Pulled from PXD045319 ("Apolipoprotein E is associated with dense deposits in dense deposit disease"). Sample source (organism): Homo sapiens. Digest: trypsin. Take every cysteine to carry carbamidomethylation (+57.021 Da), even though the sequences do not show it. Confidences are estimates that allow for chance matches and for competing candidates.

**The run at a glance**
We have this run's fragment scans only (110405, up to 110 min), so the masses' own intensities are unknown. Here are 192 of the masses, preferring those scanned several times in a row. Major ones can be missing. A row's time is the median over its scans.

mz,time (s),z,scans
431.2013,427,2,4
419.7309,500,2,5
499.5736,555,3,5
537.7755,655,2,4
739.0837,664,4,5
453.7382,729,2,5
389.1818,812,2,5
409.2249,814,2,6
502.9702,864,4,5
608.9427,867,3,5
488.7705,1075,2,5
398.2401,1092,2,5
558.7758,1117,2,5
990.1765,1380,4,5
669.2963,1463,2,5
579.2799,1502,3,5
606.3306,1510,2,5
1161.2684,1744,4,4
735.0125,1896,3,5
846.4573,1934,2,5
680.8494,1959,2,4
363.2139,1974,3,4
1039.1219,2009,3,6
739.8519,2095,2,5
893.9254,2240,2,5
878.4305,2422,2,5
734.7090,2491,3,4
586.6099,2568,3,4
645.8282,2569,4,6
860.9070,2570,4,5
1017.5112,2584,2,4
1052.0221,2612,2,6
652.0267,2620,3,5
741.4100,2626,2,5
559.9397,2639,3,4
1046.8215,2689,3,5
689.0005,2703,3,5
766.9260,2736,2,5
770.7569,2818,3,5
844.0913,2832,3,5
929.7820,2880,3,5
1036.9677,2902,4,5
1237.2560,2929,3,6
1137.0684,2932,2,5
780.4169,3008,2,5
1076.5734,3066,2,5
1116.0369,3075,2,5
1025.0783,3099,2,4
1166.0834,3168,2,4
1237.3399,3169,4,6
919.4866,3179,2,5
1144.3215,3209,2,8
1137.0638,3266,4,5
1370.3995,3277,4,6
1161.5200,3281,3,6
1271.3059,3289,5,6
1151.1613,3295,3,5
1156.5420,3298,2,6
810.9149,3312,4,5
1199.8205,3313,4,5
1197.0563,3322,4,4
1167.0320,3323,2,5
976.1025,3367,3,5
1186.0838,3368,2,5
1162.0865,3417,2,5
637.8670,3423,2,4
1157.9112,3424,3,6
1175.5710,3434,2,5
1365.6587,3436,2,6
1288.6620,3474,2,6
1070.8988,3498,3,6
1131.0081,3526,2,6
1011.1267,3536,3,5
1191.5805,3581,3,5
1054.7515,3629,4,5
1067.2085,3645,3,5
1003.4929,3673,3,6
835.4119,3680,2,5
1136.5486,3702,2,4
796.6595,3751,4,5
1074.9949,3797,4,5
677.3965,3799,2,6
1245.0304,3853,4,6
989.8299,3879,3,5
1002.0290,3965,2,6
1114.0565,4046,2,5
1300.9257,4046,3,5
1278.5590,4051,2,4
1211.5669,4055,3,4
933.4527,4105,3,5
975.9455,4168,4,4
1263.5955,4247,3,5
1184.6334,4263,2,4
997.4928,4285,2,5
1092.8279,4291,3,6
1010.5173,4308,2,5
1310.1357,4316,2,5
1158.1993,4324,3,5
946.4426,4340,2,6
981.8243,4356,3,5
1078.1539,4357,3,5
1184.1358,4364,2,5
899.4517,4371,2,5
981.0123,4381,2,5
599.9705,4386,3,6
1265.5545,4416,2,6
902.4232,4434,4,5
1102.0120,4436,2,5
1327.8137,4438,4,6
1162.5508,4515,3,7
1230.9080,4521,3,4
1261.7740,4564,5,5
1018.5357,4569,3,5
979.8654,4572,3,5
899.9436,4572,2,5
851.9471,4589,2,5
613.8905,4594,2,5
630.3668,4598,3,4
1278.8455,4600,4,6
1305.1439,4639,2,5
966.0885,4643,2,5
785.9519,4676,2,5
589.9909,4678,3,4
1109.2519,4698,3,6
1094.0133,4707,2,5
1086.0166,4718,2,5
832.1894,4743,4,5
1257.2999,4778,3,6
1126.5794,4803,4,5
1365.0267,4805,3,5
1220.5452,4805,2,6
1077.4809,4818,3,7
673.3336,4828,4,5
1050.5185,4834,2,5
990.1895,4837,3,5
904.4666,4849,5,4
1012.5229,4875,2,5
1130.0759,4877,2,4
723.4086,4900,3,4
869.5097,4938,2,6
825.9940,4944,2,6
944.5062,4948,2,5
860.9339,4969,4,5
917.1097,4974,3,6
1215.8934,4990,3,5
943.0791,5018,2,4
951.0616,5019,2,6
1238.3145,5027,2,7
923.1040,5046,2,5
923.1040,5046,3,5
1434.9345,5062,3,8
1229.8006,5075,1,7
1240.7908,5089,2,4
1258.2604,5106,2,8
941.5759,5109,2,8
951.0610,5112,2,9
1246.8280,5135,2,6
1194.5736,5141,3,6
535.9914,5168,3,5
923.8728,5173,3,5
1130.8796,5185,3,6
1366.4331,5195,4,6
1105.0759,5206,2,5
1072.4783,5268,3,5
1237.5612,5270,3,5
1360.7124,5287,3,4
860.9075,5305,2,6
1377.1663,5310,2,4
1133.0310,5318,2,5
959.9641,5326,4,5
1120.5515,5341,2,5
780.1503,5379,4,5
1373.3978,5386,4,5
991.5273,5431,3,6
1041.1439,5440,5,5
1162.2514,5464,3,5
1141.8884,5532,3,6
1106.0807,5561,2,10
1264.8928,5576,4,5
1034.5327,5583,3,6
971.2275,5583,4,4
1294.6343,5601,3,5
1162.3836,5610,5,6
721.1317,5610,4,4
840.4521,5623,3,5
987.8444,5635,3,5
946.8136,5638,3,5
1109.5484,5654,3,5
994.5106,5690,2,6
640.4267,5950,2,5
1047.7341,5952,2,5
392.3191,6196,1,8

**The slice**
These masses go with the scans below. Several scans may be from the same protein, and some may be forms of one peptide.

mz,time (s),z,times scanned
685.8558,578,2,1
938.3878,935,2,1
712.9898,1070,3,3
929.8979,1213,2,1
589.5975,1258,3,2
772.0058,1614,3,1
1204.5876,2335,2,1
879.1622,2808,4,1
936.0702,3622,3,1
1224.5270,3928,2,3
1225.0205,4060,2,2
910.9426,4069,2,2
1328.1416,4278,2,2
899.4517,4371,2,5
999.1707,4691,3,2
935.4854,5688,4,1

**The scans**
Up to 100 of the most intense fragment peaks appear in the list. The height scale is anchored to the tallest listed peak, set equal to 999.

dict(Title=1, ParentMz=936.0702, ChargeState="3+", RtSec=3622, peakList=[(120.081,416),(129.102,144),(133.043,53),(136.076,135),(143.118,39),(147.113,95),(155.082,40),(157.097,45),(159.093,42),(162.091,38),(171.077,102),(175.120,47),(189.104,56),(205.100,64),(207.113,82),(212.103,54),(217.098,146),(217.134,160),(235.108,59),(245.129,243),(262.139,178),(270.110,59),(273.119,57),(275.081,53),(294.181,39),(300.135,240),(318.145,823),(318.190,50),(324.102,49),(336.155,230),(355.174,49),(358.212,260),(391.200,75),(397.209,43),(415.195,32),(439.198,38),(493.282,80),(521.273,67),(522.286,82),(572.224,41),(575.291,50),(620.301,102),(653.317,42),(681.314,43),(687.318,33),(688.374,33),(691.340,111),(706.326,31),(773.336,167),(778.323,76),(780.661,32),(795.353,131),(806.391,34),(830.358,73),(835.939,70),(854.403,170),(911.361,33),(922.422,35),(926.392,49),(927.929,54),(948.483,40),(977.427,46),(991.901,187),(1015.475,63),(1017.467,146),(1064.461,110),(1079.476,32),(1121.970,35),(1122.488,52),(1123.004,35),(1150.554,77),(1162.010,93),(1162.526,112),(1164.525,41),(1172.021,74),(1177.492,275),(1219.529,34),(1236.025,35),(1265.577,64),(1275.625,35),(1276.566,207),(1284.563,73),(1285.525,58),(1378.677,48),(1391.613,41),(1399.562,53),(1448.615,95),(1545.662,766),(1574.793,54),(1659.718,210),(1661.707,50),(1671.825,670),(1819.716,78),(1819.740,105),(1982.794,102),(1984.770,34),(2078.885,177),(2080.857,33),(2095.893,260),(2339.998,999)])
Sequence: FSTMPFLYCNPGDVCYYASRN[+0.9840]DK [confident, 98%]
Source protein: Collagen alpha-2(IV) chain (COL4A2, P08572)
What each peak is: y1 at 147.113, y2 at 262.139, y5 at 620.301, y6 at 691.340, y7 at 854.403, y8 at 1017.467, y9 at 1177.492, y10 at 1276.566, y12 at 1448.615, y13 at 1545.662, y13 2+ at 773.336, y14 at 1659.718, y14 2+ at 830.358, y15 at 1819.740, y16 at 1982.794, y16 2+ at 991.901, y17 at 2095.893, y18 2+ at 1121.970, y19 at 2339.998, y20 2+ at 1236.025, b2 at 235.108, b3 at 336.155, y1-H2O at 129.102, y17-NH3 at 2078.885, y19-NH3 2+ at 1162.010, b2-H2O at 217.098, b3-H2O at 318.145, b7-H2O at 806.391, a2 at 207.113, internal PG at 155.082, internal NP at 212.103, internal PF-CO at 217.134, internal PF at 245.129, internal PGD at 270.110, internal CN at 275.081, internal YC at 324.102, internal PFL at 358.212, internal PFLY at 521.273, internal PFLYCN at 795.353, imm F at 120.081, imm C(cam) at 133.043, imm Y at 136.076

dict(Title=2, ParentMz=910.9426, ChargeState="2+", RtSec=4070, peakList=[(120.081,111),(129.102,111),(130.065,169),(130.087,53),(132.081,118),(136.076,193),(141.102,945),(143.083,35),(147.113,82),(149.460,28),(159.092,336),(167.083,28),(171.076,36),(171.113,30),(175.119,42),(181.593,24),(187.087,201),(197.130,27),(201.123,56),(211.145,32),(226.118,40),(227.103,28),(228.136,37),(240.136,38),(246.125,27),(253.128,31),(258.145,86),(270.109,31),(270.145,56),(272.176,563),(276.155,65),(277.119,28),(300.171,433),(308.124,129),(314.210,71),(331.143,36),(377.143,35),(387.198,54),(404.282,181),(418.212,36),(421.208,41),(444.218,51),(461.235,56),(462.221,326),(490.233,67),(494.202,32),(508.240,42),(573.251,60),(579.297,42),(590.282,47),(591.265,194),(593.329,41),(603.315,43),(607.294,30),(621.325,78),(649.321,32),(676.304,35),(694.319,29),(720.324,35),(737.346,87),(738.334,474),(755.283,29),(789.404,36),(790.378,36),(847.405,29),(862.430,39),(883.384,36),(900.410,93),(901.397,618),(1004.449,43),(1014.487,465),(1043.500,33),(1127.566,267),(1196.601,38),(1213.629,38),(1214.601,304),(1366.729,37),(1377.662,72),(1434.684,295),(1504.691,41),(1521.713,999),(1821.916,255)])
Sequence: LWSGYSLLYFEGQ[+0.9840]EK [confident, 98%]
Source protein: Collagen alpha-2(IV) chain (COL4A2, P08572)
What each peak is: y1 at 147.113, y2 at 276.155, y4 at 462.221, y5 at 591.265, y6 at 738.334, y7 at 901.397, y8 at 1014.487, y9 at 1127.566, y10 at 1214.601, y11 at 1377.662, y12 at 1434.684, y13 at 1521.713, b2 at 300.171, b5 at 607.294, b6 at 694.319, y1-H2O at 129.102, y1-NH3 at 130.087, y2-H2O at 258.145, y5-H2O at 573.251, y6-H2O at 720.324, y7-H2O at 883.384, y10-H2O at 1196.601, y13-NH3 at 1504.691, b6-H2O at 676.304, b7-H2O at 789.404, a2 at 272.176, a5 at 579.297, internal SL at 201.123, internal FE at 277.119, internal SGY at 308.124, internal SLL at 314.210, internal WSG at 331.143, internal GYSL at 421.208, internal WSGY at 494.202, imm F at 120.081, imm Y at 136.076, imm W at 159.092

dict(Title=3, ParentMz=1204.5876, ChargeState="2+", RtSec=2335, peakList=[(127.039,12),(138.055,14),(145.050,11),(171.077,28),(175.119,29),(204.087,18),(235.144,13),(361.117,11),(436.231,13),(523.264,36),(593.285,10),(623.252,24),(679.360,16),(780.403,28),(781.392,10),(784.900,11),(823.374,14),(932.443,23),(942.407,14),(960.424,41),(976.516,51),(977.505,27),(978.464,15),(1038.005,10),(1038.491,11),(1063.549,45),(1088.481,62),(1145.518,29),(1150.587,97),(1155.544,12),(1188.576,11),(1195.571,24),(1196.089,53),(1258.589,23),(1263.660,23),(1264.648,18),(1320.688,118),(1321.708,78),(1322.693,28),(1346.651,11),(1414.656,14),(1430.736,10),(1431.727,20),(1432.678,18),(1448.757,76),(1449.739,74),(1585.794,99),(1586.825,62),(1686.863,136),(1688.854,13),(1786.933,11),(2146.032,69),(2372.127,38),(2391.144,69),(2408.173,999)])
Sequence: VYACEVTHQGLSSPVTK[+27.9949]SFNR [probable, 90%]
Source protein: Immunoglobulin kappa light chain (P0DOX7) (or a close relative)
What each peak is: y1 at 175.119, y3 at 436.231, y4 at 523.264, y5 at 679.360, y6 at 780.403, y8 at 976.516, y9 at 1063.549, y10 at 1150.587, y11 at 1263.660, y12 at 1320.688, y13 at 1448.757, y14 at 1585.794, y15 at 1686.863, y18 2+ at 1038.005, y19 at 2146.032, b5 at 623.252, b7 at 823.374, b8 at 960.424, b9 at 1088.481, b10 at 1145.518, b11 at 1258.589, b13 at 1432.678, y13-H2O at 1430.736, y13-NH3 at 1431.727, y14-NH3 2+ at 784.900, b8-H2O at 942.407, b13-H2O at 1414.656, b18-NH3 2+ at 978.464, a2 at 235.144, precursor-H2O 2+ at 1195.571, precursor-NH3 2+ at 1196.089, precursor at 2408.173, internal ACE at 361.117

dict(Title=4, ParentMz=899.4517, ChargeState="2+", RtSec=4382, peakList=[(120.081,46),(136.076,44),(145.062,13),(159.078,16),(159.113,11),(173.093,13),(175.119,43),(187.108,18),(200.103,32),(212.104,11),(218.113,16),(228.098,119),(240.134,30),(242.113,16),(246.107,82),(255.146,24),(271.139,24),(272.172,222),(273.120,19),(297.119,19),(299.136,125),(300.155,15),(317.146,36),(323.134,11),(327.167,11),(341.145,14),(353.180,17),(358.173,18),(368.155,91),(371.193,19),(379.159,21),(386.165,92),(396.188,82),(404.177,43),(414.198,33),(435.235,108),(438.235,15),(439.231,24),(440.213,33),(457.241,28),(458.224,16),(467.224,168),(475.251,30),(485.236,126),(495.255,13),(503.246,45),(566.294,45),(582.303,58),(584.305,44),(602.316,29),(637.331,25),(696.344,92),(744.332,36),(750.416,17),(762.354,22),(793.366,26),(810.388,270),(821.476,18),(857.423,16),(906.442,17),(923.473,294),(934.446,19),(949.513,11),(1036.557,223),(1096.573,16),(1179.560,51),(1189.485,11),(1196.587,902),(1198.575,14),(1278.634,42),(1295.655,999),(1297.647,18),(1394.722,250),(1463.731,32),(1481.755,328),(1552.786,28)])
Sequence: SGTASVVCLLNNFYPR [confident, 99%]
Source protein: Immunoglobulin kappa light chain (P0DOX7) (or a close relative)
What each peak is: y1 at 175.119, y2 at 272.172, y3 at 435.235, y4 at 582.303, y5 at 696.344, y6 at 810.388, y7 at 923.473, y8 at 1036.557, y9 at 1196.587, y10 at 1295.655, y11 at 1394.722, y12 at 1481.755, y13 at 1552.786, b2 at 145.062, b3 at 246.107, b4 at 317.146, b5 at 404.177, b6 at 503.246, b7 at 602.316, y2-NH3 at 255.146, y6-NH3 at 793.366, y7-NH3 at 906.442, y9-NH3 at 1179.560, y10-NH3 at 1278.634, b3-H2O at 228.098, b4-H2O at 299.136, b5-H2O at 386.165, b6-H2O at 485.236, b7-H2O at 584.305, b8-H2O at 744.332, b9-H2O at 857.423, a3 at 218.113, a6 at 475.251, internal GT at 159.078, internal SV-CO at 159.113, internal TA at 173.093, internal SV at 187.108, imm F at 120.081, imm Y at 136.076
Likely co-fragmented peptide: YYGGGYGSTQATFM[+15.9949]VFQALAQYQK (3+), giving y3 at 438.235, y4 at 566.294, y5 at 637.331, y6 at 750.416, y8 at 949.513, y9 at 1096.573

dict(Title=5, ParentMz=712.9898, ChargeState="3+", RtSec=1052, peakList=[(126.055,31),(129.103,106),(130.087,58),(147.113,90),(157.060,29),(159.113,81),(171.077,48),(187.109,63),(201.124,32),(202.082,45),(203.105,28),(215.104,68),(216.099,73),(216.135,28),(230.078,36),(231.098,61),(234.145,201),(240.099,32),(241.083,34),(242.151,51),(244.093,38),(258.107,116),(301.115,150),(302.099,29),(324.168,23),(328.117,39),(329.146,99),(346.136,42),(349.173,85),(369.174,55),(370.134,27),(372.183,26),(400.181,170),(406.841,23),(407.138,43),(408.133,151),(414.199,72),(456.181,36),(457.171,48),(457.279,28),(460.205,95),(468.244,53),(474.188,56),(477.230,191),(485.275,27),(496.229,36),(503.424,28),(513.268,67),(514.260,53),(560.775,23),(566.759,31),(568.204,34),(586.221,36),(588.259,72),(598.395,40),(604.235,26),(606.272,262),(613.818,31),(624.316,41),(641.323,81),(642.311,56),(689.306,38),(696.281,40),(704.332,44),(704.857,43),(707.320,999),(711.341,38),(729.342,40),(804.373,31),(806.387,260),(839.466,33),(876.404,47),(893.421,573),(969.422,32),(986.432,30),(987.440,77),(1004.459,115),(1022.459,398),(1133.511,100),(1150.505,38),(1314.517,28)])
Sequence: VDNALQ[+0.9840]SGNSQESVTEQDSK [probable, 90%]
Source protein: Immunoglobulin kappa light chain (P0DOX7) (or a close relative)
What each peak is: y1 at 147.113, y2 at 234.145, y3 at 349.173, y4 at 477.230, y5 at 606.272, y6 at 707.320, y7 at 806.387, y8 at 893.421, y9 at 1022.459, b2 at 215.104, b3 at 329.146, b4 at 400.181, b5 at 513.268, b6 at 642.311, b7 at 729.342, b10 at 987.440, y1-H2O at 129.103, y1-NH3 at 130.087, y2-H2O at 216.135, y4-NH3 at 460.205, y5-H2O at 588.259, y6-H2O at 689.306, y8-NH3 at 876.404, y9-H2O at 1004.459, y10-NH3 at 1133.511, y10-H2O 2+ at 566.759, b7-H2O at 711.341, b10-H2O at 969.422, a2 at 187.109, a5 at 485.275, internal VT at 201.124, internal NS at 202.082, internal TE-CO at 203.105, internal SQ at 216.099, internal DN at 230.078, internal TE at 231.098, internal QE-H2O at 240.099, internal QD at 244.093, internal QE at 258.107, internal DNA at 301.115, internal SGNS at 346.136, internal DNAL at 414.199

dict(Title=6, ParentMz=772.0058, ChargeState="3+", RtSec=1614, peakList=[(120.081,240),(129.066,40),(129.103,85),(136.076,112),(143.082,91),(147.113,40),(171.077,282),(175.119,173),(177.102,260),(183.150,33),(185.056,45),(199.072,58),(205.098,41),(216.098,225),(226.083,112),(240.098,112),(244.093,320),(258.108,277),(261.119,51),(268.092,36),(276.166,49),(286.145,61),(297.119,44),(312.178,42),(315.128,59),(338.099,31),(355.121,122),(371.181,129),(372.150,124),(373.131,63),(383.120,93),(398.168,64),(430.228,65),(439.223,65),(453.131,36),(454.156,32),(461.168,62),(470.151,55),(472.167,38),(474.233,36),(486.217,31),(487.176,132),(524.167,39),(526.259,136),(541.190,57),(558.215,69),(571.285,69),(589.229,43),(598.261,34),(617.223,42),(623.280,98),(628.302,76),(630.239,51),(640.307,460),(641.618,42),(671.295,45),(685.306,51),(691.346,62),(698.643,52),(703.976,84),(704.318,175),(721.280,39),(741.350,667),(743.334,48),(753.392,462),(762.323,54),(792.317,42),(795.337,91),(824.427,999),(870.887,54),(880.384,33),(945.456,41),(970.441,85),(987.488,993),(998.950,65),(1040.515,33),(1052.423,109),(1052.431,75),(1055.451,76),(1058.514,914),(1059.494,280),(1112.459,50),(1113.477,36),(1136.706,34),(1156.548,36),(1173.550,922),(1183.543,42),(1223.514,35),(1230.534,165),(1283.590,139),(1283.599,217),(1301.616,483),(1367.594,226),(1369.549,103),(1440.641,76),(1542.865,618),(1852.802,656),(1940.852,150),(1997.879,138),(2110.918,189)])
Sequence: GFP[+15.9949]GSP[+15.9949]GSDIHGDP[+15.9949]GFP[+15.9949]GPP[+15.9949]GER [likely, 70%]
Source protein: Collagen alpha-2(IV) chain (COL4A2, P08572), if the peptide is right
What each peak is: y1 at 175.119, y4 at 474.233, y5 at 571.285, y5 2+ at 286.145, y6 at 628.302, y7 at 741.350, y7 2+ at 371.181, y9 at 945.456, y12 at 1230.534, y13 at 1367.594, y18 at 1852.802, y19 2+ at 970.441, y20 2+ at 998.950, y21 2+ at 1055.451, y21 3+ at 703.976, b2 at 205.098, b14 at 1369.549, a2 at 177.102, internal P[+15.9949]GS-H2O at 240.098, internal P[+15.9949]GS at 258.108, internal GSP[+15.9949]G at 315.128, internal P[+15.9949]GSDI at 486.217, internal P[+15.9949]GSDIH at 623.280, imm F at 120.081

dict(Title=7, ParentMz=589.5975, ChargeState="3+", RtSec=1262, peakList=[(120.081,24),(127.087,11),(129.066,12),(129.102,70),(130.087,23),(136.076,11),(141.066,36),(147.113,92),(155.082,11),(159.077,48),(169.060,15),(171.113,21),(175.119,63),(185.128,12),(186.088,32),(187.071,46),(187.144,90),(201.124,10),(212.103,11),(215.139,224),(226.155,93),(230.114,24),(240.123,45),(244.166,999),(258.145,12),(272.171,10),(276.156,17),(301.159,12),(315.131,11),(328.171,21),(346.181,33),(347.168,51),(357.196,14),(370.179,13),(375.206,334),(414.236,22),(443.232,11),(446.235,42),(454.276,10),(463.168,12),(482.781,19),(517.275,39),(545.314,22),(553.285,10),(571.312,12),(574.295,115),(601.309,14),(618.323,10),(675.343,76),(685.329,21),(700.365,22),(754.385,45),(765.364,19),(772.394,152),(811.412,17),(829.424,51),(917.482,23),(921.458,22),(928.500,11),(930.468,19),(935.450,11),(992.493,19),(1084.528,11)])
Sequence: GEQGFM[+15.9949]GNTGPTGAVGDR [confident, 99%]
Source protein: Collagen alpha-2(IV) chain (COL4A2, P08572)
What each peak is: y1 at 175.119, y3 at 347.168, y4 at 446.235, y5 at 517.275, y6 at 574.295, y7 at 675.343, y8 at 772.394, y9 at 829.424, y10 at 930.468, b2 at 187.071, b3 at 315.131, y8-H2O at 754.385, y9-H2O at 811.412, b2-H2O at 169.060, a2 at 159.077, internal TGA-H2O at 212.103, internal TGA at 230.114, imm F at 120.081

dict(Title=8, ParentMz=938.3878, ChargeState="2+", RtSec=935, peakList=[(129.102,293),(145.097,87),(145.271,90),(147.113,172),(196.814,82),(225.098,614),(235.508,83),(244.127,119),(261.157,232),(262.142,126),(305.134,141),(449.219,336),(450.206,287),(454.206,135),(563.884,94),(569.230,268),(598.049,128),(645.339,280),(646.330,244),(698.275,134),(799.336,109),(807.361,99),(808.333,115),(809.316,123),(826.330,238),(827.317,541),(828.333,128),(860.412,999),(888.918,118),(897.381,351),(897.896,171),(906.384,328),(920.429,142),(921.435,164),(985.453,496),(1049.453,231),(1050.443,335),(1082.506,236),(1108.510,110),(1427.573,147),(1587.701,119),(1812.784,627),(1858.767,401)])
Sequence: HSQTDQ[+0.9840]EPM[+15.9949]CPVGMNK [probable, 85%] / HSQTDQ[+0.9840]EP[+15.9949]MCPVGMNK [unlikely, 15%]
Source protein: Collagen alpha-2(IV) chain (COL4A2, P08572)
What each peak is, assuming the first: y1 at 147.113, y2 at 261.157, y4 at 449.219, y6 at 645.339, y9 at 1049.453, b2 at 225.098, b4 at 454.206, b5 at 569.230, b6 at 698.275, b7 at 827.317, y1-H2O at 129.102, y2-NH3 at 244.127, precursor-CH4SO 2+ at 906.384

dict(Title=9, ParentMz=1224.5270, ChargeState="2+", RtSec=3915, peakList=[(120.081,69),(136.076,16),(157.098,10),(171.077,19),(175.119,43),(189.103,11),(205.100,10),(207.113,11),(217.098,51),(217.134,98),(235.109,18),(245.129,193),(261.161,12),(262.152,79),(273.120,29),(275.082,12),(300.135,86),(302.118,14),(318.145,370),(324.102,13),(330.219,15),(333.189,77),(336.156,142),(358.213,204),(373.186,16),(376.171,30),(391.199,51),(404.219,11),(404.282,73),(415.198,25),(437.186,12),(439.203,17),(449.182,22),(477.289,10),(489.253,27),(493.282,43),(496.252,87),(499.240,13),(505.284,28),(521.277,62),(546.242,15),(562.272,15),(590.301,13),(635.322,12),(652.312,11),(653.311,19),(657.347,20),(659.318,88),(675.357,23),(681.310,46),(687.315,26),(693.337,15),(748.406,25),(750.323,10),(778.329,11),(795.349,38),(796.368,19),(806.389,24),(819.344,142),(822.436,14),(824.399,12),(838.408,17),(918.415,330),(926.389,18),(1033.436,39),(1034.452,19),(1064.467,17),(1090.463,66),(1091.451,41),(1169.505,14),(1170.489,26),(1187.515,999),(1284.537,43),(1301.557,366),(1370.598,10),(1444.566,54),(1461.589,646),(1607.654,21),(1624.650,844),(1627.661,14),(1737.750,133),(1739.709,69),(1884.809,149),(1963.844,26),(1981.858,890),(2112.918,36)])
Compared with scan 1, the neutral mass is about 358.15 Da lighter. The peaks in common include scan 1's b2 and b3. Shifted by that mass: that scan's y5 to 262.152 (y2 here), y6 to 333.189 (y3 here), y7 to 496.252 (y4 here), y8 to 659.318 (y5 here), y9 to 819.344 (y6 here).
Sequence: FSTMPFLYCNPGDVCYYASR [confident, 99%]
Source protein: Collagen alpha-2(IV) chain (COL4A2, P08572)
What each peak is: y1 at 175.119, y2 at 262.152, y3 at 333.189, y4 at 496.252, y5 at 659.318, y6 at 819.344, y7 at 918.415, y8 at 1033.436, y9 at 1090.463, y10 at 1187.515, y11 at 1301.557, y12 at 1461.589, y13 at 1624.650, y14 at 1737.750, y15 at 1884.809, y16 at 1981.858, y17 at 2112.918, b2 at 235.109, b3 at 336.156, b7 at 824.399, y2-NH3 at 245.129, y10-H2O at 1169.505, y10-NH3 at 1170.489, y11-NH3 at 1284.537, y12-NH3 at 1444.566, y16-H2O at 1963.844, b2-H2O at 217.098, b3-H2O at 318.145, b4-H2O at 449.182, b5-H2O at 546.242, b7-H2O at 806.389, a2 at 207.113, internal FL at 261.161, internal CN at 275.082, internal YC at 324.102, internal PFL at 358.213, internal MPF at 376.171, internal LYC at 437.186, internal MPFL at 489.253, internal PFLY at 521.277, internal PFLYC at 681.310, internal PFLYCN at 795.349, imm F at 120.081, imm Y at 136.076

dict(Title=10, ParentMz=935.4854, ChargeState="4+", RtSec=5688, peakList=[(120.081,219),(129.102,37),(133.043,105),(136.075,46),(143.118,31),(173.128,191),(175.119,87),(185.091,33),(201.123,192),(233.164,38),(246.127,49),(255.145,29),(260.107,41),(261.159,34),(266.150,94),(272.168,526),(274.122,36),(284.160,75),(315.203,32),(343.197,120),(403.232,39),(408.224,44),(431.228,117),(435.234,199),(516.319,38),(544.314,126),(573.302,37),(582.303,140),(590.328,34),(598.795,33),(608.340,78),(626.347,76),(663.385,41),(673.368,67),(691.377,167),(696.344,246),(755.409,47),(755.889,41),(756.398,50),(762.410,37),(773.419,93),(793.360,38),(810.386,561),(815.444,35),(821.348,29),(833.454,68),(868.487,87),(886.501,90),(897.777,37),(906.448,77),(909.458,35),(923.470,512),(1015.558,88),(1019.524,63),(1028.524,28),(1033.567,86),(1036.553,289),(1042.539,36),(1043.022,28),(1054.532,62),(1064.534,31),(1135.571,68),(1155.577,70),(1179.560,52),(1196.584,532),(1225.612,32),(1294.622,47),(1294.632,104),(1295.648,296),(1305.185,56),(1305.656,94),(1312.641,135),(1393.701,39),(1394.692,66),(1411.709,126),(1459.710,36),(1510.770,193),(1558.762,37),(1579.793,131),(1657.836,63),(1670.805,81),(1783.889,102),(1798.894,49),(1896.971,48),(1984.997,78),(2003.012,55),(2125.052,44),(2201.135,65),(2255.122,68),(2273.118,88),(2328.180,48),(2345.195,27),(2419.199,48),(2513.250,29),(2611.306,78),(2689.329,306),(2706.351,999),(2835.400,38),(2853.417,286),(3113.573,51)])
Compared with scan 4, this peptide measures about 1941.02 Da heavier. Recurring here: that scan's y3, y4, y5, y6, y7, y8, y9 and y10. Moved by the same mass: scan 4's b5 to 2345.195 (b23 here).
Sequence: TVAAPSVFIFPPSDEQLK[+14.0157]SGTASVVCLLNNFYPR [likely, 75%] / TVAAPSVFIFPPSDE[+14.0157]QLKSGTASVVCLLNNFYPR [unlikely, 10%]
Source protein: Immunoglobulin kappa light chain (P0DOX7) (or a close relative), if the peptide is right
What each peak is, assuming the first: y1 at 175.119, y2 at 272.168, y3 at 435.234, y4 at 582.303, y5 at 696.344, y6 at 810.386, y7 at 923.470, y8 at 1036.553, y9 at 1196.584, y9 2+ at 598.795, y10 at 1295.648, y24 at 2706.351, y25 at 2853.417, y27 at 3113.573, b2 at 201.123, b4 at 343.197, b7 at 626.347, b8 at 773.419, b9 at 886.501, b10 at 1033.567, b15 at 1558.762, b23 at 2345.195, y2-NH3 at 255.145, y6-NH3 at 793.360, y7-NH3 at 906.448, y8-NH3 at 1019.524, y9-NH3 at 1179.560, y24-NH3 at 2689.329, y25-H2O at 2835.400, b7-H2O at 608.340, b8-H2O at 755.409, b9-H2O at 868.487, b10-H2O at 1015.558, b14-H2O at 1411.709, b23-NH3 at 2328.180, a2 at 173.128, a4 at 315.203, internal PS at 185.091, internal FI-CO at 233.164, internal CL-CO at 246.127, internal VC at 260.107, internal FI at 261.159, internal PSV-H2O at 266.150, internal CL at 274.122, internal PSV at 284.160, internal FIF at 408.224, internal PSVF at 431.228, internal PSVFI at 544.314, internal PSVFIF at 691.377, imm F at 120.081, imm C(cam) at 133.043, imm Y at 136.075

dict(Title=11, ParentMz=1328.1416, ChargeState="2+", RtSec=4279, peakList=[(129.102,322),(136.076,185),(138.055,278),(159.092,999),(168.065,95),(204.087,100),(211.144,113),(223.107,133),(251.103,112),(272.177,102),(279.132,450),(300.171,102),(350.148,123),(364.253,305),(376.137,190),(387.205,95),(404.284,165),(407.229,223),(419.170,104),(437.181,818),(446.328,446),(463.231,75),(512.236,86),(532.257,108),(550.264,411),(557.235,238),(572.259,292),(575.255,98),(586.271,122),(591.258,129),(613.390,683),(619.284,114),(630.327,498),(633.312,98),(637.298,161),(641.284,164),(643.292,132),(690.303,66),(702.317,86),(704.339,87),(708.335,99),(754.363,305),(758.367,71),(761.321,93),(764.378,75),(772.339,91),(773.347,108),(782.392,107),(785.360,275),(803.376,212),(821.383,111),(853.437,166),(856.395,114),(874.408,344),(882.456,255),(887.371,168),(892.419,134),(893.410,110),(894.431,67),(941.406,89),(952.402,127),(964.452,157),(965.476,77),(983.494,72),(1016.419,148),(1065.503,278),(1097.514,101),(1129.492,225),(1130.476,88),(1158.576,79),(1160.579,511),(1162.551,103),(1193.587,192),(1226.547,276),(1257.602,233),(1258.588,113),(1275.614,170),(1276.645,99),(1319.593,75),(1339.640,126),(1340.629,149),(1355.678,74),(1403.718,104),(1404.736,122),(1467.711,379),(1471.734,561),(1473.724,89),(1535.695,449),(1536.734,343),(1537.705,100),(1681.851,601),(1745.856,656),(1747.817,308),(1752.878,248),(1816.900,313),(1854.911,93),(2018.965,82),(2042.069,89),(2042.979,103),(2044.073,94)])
Sequence: SYWLSTTAPLPMM[+15.9949]PVAEDEIKPY [possible, 50%] / SYWLSTTAPLPM[+15.9949]MPVAEDEIKPY [possible, 40%] / SYWLSTTAPLP[+15.9949]MMPVAEDEIKPY [unlikely, 10%]
Source protein: Collagen alpha-2(IV) chain (COL4A2, P08572)
What each peak is, assuming the first: y2 at 279.132, y3 at 407.229, y6 at 764.378, y7 at 893.410, y8 at 964.452, y10 at 1160.579, y13 at 1535.695, y15 at 1745.856, y16 at 1816.900, y18 at 2018.965, b2 at 251.103, b3 at 437.181, b4 at 550.264, b5 at 637.298, y15-CH4SO at 1681.851, y16-CH4SO at 1752.878, y22-H2O 2+ at 1275.614, b3-H2O at 419.170, b4-H2O at 532.257, b5-H2O at 619.284, b7-H2O at 821.383, b8-H2O at 892.419, a2 at 223.107, internal PMM[+15.9949] at 376.137, internal YWL at 463.231, internal PVAED at 512.236, internal PMM[+15.9949]PV at 572.259, internal PLPMM[+15.9949] at 586.271, internal PMM[+15.9949]PVA at 643.292, imm Y at 136.076, imm W at 159.092

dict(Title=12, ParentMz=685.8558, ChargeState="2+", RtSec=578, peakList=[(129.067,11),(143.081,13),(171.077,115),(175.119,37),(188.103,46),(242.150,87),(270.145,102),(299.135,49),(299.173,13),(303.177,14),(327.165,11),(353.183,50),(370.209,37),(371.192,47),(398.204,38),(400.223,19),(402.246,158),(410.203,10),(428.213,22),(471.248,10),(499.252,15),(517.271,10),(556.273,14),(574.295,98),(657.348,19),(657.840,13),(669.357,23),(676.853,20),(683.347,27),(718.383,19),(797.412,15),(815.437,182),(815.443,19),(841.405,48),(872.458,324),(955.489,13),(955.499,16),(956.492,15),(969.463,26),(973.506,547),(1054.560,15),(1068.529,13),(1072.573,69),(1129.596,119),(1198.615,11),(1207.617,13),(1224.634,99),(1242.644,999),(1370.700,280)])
Sequence: GAP[+15.9949]GVTGP[+15.9949]KGDVGAR [likely, 75%]
Source protein: Collagen alpha-2(IV) chain (COL4A2, P08572), if the peptide is right
What each peak is: y1 at 175.119, y3 at 303.177, y4 at 402.246, y5 at 517.271, y6 at 574.295, y8 at 815.437, y9 at 872.458, y10 at 973.506, y11 at 1072.573, y12 at 1129.596, y13 at 1242.644, y14 2+ at 657.348, b2 at 129.067, b4 at 299.135, b5 at 398.204, b6 at 499.252, b7 at 556.273, b9 at 797.412, b11 at 969.463, b12 at 1068.529, y10-H2O at 955.499, y11-H2O at 1054.560, y13-H2O at 1224.634, a5 at 370.209, precursor-H2O 2+ at 676.853, precursor at 1370.700, internal P[+15.9949]G-CO at 143.081, internal P[+15.9949]G at 171.077, internal P[+15.9949]K at 242.150, internal P[+15.9949]GV at 270.145, internal GP[+15.9949]K at 299.173, internal P[+15.9949]GVT at 371.192, internal P[+15.9949]GVTG at 428.213

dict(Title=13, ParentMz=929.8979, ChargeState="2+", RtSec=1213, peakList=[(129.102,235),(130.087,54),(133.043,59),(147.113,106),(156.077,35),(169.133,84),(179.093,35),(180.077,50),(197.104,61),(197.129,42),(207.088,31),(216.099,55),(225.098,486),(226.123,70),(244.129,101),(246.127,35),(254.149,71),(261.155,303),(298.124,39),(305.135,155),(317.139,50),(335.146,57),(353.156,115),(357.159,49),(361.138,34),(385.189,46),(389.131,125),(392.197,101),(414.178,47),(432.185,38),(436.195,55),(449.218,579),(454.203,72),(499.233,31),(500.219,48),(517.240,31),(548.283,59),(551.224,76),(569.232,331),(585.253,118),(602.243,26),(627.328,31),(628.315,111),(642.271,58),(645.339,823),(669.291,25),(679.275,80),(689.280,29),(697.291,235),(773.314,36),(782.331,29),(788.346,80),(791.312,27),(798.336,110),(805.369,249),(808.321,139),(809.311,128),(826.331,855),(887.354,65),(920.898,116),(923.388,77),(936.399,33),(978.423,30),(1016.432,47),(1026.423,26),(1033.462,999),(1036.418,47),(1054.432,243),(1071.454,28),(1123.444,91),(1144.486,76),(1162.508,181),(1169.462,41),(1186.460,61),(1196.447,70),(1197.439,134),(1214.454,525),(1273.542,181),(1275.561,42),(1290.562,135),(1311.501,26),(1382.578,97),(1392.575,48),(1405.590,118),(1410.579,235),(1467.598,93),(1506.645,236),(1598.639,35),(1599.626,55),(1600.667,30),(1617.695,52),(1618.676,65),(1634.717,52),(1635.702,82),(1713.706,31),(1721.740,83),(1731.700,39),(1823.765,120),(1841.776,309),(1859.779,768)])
Against scan 8, the neutral mass is about 16.98 Da lighter. Recurring here: scan 8's b2, b4, b5, y1, y2, y4 and y6.
Sequence: HSQTDQEPMCPVGMNK [confident, 99%]
Source protein: Collagen alpha-2(IV) chain (COL4A2, P08572)
What each peak is: y1 at 147.113, y2 at 261.155, y3 at 392.197, y4 at 449.218, y5 at 548.283, y6 at 645.339, y7 at 805.369, y9 at 1033.462, y9 2+ at 517.240, y10 at 1162.508, y11 at 1290.562, y12 at 1405.590, y13 at 1506.645, y15 at 1721.740, b2 at 225.098, b3 at 353.156, b4 at 454.203, b5 at 569.232, b6 at 697.291, b7 at 826.331, b8 at 923.388, b9 at 1054.432, b10 at 1214.454, b11 at 1311.501, b12 at 1410.579, b13 at 1467.598, b14 at 1598.639, y1-H2O at 129.102, y1-NH3 at 130.087, y2-NH3 at 244.129, y6-NH3 at 628.315, y7-NH3 at 788.346, y9-NH3 at 1016.432, y10-H2O at 1144.486, y11-NH3 at 1273.542, b2-H2O at 207.088, b3-H2O at 335.146, b4-H2O at 436.195, b5-H2O at 551.224, b6-H2O at 679.275, b7-H2O at 808.321, b7-NH3 at 809.311, b9-H2O at 1036.418, b10-H2O at 1196.447, b10-NH3 at 1197.439, b12-H2O at 1392.575, b14-NH3 2+ at 791.312, a2 at 197.104, a6 at 669.291, a7 at 798.336, a10 at 1186.460, a12 at 1382.578, precursor-H2O 2+ at 920.898, internal PV-CO at 169.133, internal PV at 197.129, internal SQ at 216.099, internal PVG at 254.149, internal CPV at 357.159, internal PVGM at 385.189, internal PMC at 389.131, internal CPVG at 414.178, internal PVGMN at 499.233, internal PMCPV at 585.253, internal PMCPVG at 642.271, imm C(cam) at 133.043

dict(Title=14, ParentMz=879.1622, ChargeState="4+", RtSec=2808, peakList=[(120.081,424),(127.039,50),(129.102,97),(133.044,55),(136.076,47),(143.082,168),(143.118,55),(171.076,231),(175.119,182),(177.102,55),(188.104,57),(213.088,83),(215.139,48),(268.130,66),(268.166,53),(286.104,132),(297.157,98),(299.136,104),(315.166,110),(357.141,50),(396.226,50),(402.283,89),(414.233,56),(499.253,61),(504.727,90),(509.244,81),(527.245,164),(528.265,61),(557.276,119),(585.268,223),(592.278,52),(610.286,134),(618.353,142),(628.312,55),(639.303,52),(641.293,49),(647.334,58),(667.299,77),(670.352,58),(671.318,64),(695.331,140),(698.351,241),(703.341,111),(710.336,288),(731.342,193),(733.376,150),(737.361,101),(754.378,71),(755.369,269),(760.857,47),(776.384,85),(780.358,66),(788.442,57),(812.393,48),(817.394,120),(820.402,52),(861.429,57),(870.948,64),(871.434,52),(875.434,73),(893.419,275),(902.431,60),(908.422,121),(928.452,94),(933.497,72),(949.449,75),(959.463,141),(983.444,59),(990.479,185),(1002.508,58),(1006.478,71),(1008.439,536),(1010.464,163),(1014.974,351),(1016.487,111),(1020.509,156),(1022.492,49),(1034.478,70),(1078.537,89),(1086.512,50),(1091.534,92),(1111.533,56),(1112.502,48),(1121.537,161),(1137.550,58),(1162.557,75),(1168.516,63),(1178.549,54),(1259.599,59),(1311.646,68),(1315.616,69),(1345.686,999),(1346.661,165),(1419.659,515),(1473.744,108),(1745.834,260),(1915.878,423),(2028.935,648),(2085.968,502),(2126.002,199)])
Sequence: GFP[+15.9949]GDAGLP[+15.9949]GPP[+15.9949]GFLGP[+15.9949]P[+15.9949]GPAGTP[+15.9949]GQIDCDTDVKR [unlikely, 25%] / GFP[+15.9949]GDAGLP[+15.9949]GPP[+15.9949]GFLGPP[+15.9949]GP[+15.9949]AGTP[+15.9949]GQIDCDTDVKR [unlikely, 10%]
Source protein: Collagen alpha-2(IV) chain (COL4A2, P08572), if the peptide is right
What each peak is, assuming the first: y1 at 175.119, y3 at 402.283, y5 at 618.353, y6 at 733.376, y7 at 893.419, y8 at 1008.439, y8 2+ at 504.727, y9 at 1121.537, y12 at 1419.659, y12 2+ at 710.336, y13 2+ at 760.857, y16 at 1745.834, y18 at 1915.878, y18 3+ at 639.303, y19 at 2028.935, y19 2+ at 1014.974, y20 at 2085.968, y27 3+ at 928.452, b8 at 731.342, b13 at 1168.516, b14 at 1315.616, y14-H2O 2+ at 780.358, y18-H2O 2+ at 949.449, y20-H2O 2+ at 1034.478, a2 at 177.102, a8 at 703.341, internal P[+15.9949]G-CO at 143.082, internal P[+15.9949]G at 171.076, internal P[+15.9949]GP at 268.130, internal P[+15.9949]GD at 286.104, internal P[+15.9949]GQ at 299.136, internal P[+15.9949]GDA at 357.141, internal P[+15.9949]GQID at 527.245, internal P[+15.9949]GPP[+15.9949]GF at 585.268, imm F at 120.081, imm C(cam) at 133.044

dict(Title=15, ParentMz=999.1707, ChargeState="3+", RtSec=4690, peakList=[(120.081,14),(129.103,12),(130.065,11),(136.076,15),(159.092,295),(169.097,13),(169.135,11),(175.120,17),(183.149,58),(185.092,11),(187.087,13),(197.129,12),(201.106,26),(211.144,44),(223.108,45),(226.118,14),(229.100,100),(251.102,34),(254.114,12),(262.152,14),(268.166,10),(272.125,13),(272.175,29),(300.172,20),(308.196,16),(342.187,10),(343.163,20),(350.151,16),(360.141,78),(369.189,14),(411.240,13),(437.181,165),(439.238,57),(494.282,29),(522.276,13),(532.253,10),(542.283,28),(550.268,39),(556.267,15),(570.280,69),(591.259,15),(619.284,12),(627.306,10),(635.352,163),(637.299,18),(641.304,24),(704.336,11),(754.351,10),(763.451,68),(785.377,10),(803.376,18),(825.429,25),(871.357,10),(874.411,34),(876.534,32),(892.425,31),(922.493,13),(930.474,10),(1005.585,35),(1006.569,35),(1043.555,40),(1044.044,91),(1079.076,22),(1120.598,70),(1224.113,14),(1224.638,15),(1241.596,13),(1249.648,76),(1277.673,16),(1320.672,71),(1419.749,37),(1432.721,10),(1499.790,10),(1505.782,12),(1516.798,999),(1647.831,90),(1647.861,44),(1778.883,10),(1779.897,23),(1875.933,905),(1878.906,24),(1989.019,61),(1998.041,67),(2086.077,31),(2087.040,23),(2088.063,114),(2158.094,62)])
Sequence: SYWLSTTAPLPMMPVAEDEIKPYISR [confident, 99%]
Source protein: Collagen alpha-2(IV) chain (COL4A2, P08572)
What each peak is: y1 at 175.120, y2 at 262.152, y5 at 635.352, y6 at 763.451, y7 at 876.534, y8 at 1005.585, y9 at 1120.598, y10 at 1249.648, y11 at 1320.672, y12 at 1419.749, y13 at 1516.798, y14 at 1647.831, y15 at 1778.883, y17 at 1989.019, y18 at 2086.077, y18 2+ at 1043.555, y19 2+ at 1079.076, b2 at 251.102, b3 at 437.181, b4 at 550.268, b5 at 637.299, b17 at 1875.933, y8-H2O 2+ at 494.282, y13-NH3 at 1499.790, b4-H2O at 532.253, b5-H2O at 619.284, b8-H2O at 892.425, a2 at 223.108, a4 at 522.276, internal AP at 169.097, internal PV-CO at 169.135, internal PL-CO at 183.149, internal PV at 197.129, internal PM-CO at 201.106, internal PL at 211.144, internal PM at 229.100, internal PVA at 268.166, internal WL-CO at 272.175, internal WL at 300.172, internal PLP at 308.196, internal LPM at 342.187, internal YW at 350.151, internal PMM at 360.141, internal PLPM at 439.238, internal PMMPV at 556.267, internal PLPMM at 570.280, imm Y at 136.076, imm W at 159.092

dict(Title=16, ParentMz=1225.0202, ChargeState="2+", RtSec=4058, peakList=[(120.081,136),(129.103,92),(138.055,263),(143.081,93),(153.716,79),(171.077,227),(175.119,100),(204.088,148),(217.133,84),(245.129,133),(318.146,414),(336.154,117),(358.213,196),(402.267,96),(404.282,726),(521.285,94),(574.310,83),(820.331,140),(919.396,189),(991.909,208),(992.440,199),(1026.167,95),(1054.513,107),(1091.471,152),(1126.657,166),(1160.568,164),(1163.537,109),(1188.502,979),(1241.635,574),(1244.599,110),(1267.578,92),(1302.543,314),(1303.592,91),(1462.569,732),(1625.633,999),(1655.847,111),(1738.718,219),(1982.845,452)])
Sequence: not identified

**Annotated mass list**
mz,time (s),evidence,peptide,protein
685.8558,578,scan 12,GAP[+15.9949]GVTGP[+15.9949]KGDVGAR (uncertain),"COL4A2, if the peptide is right"
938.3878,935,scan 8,HSQTDQ[+0.9840]EPM[+15.9949]CPVGMNK (site uncertain),COL4A2
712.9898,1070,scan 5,VDNALQ[+0.9840]SGNSQESVTEQDSK,Immunoglobulin kappa light chain (P0DOX7) (or a close relative)
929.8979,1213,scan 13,HSQTDQEPMCPVGMNK,COL4A2
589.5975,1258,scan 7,GEQGFM[+15.9949]GNTGPTGAVGDR,COL4A2
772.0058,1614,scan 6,GFP[+15.9949]GSP[+15.9949]GSDIHGDP[+15.9949]GFP[+15.9949]GPP[+15.9949]GER (uncertain),"COL4A2, if the peptide is right"
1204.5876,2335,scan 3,VYACEVTHQGLSSPVTK[+27.9949]SFNR,Immunoglobulin kappa light chain (P0DOX7) (or a close relative)
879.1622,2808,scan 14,GFP[+15.9949]GDAGLP[+15.9949]GPP[+15.9949]GFLGP[+15.9949]P[+15.9949]GPAGTP[+15.9949]GQIDCDTDVKR (only a guess),"COL4A2, if the peptide is right"
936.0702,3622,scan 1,FSTMPFLYCNPGDVCYYASRN[+0.9840]DK,COL4A2
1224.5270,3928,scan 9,FSTMPFLYCNPGDVCYYASR,COL4A2
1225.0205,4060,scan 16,unknown,-
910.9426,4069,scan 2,LWSGYSLLYFEGQ[+0.9840]EK,COL4A2
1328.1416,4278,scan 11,SYWLSTTAPLPMM[+15.9949]PVAEDEIKPY (site uncertain),COL4A2
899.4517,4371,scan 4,SGTASVVCLLNNFYPR,Immunoglobulin kappa light chain (P0DOX7) (or a close relative)
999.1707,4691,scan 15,SYWLSTTAPLPMMPVAEDEIKPYISR,COL4A2
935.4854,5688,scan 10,TVAAPSVFIFPPSDEQLK[+14.0157]SGTASVVCLLNNFYPR (uncertain),"Immunoglobulin kappa light chain (P0DOX7) (or a close relative), if the peptide is right"

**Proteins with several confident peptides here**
- Scans 1, 2, 7, 8, 9, 11, 13 and 15: 7 peptides of Collagen alpha-2(IV) chain (COL4A2, P08572). These scans cover residues 1350-1367, 1495-1525 and 1541-1589 of its 1712 residues. Scans 6, 12 and 14 may belong here too.
- Scans 3, 4 and 5: 3 peptides of Immunoglobulin kappa light chain (P0DOX7). These scans cover residues 127-142, 150-169 and 191-211 of its 214 residues. Each could also come from a close relative. Scan 10 may belong here too.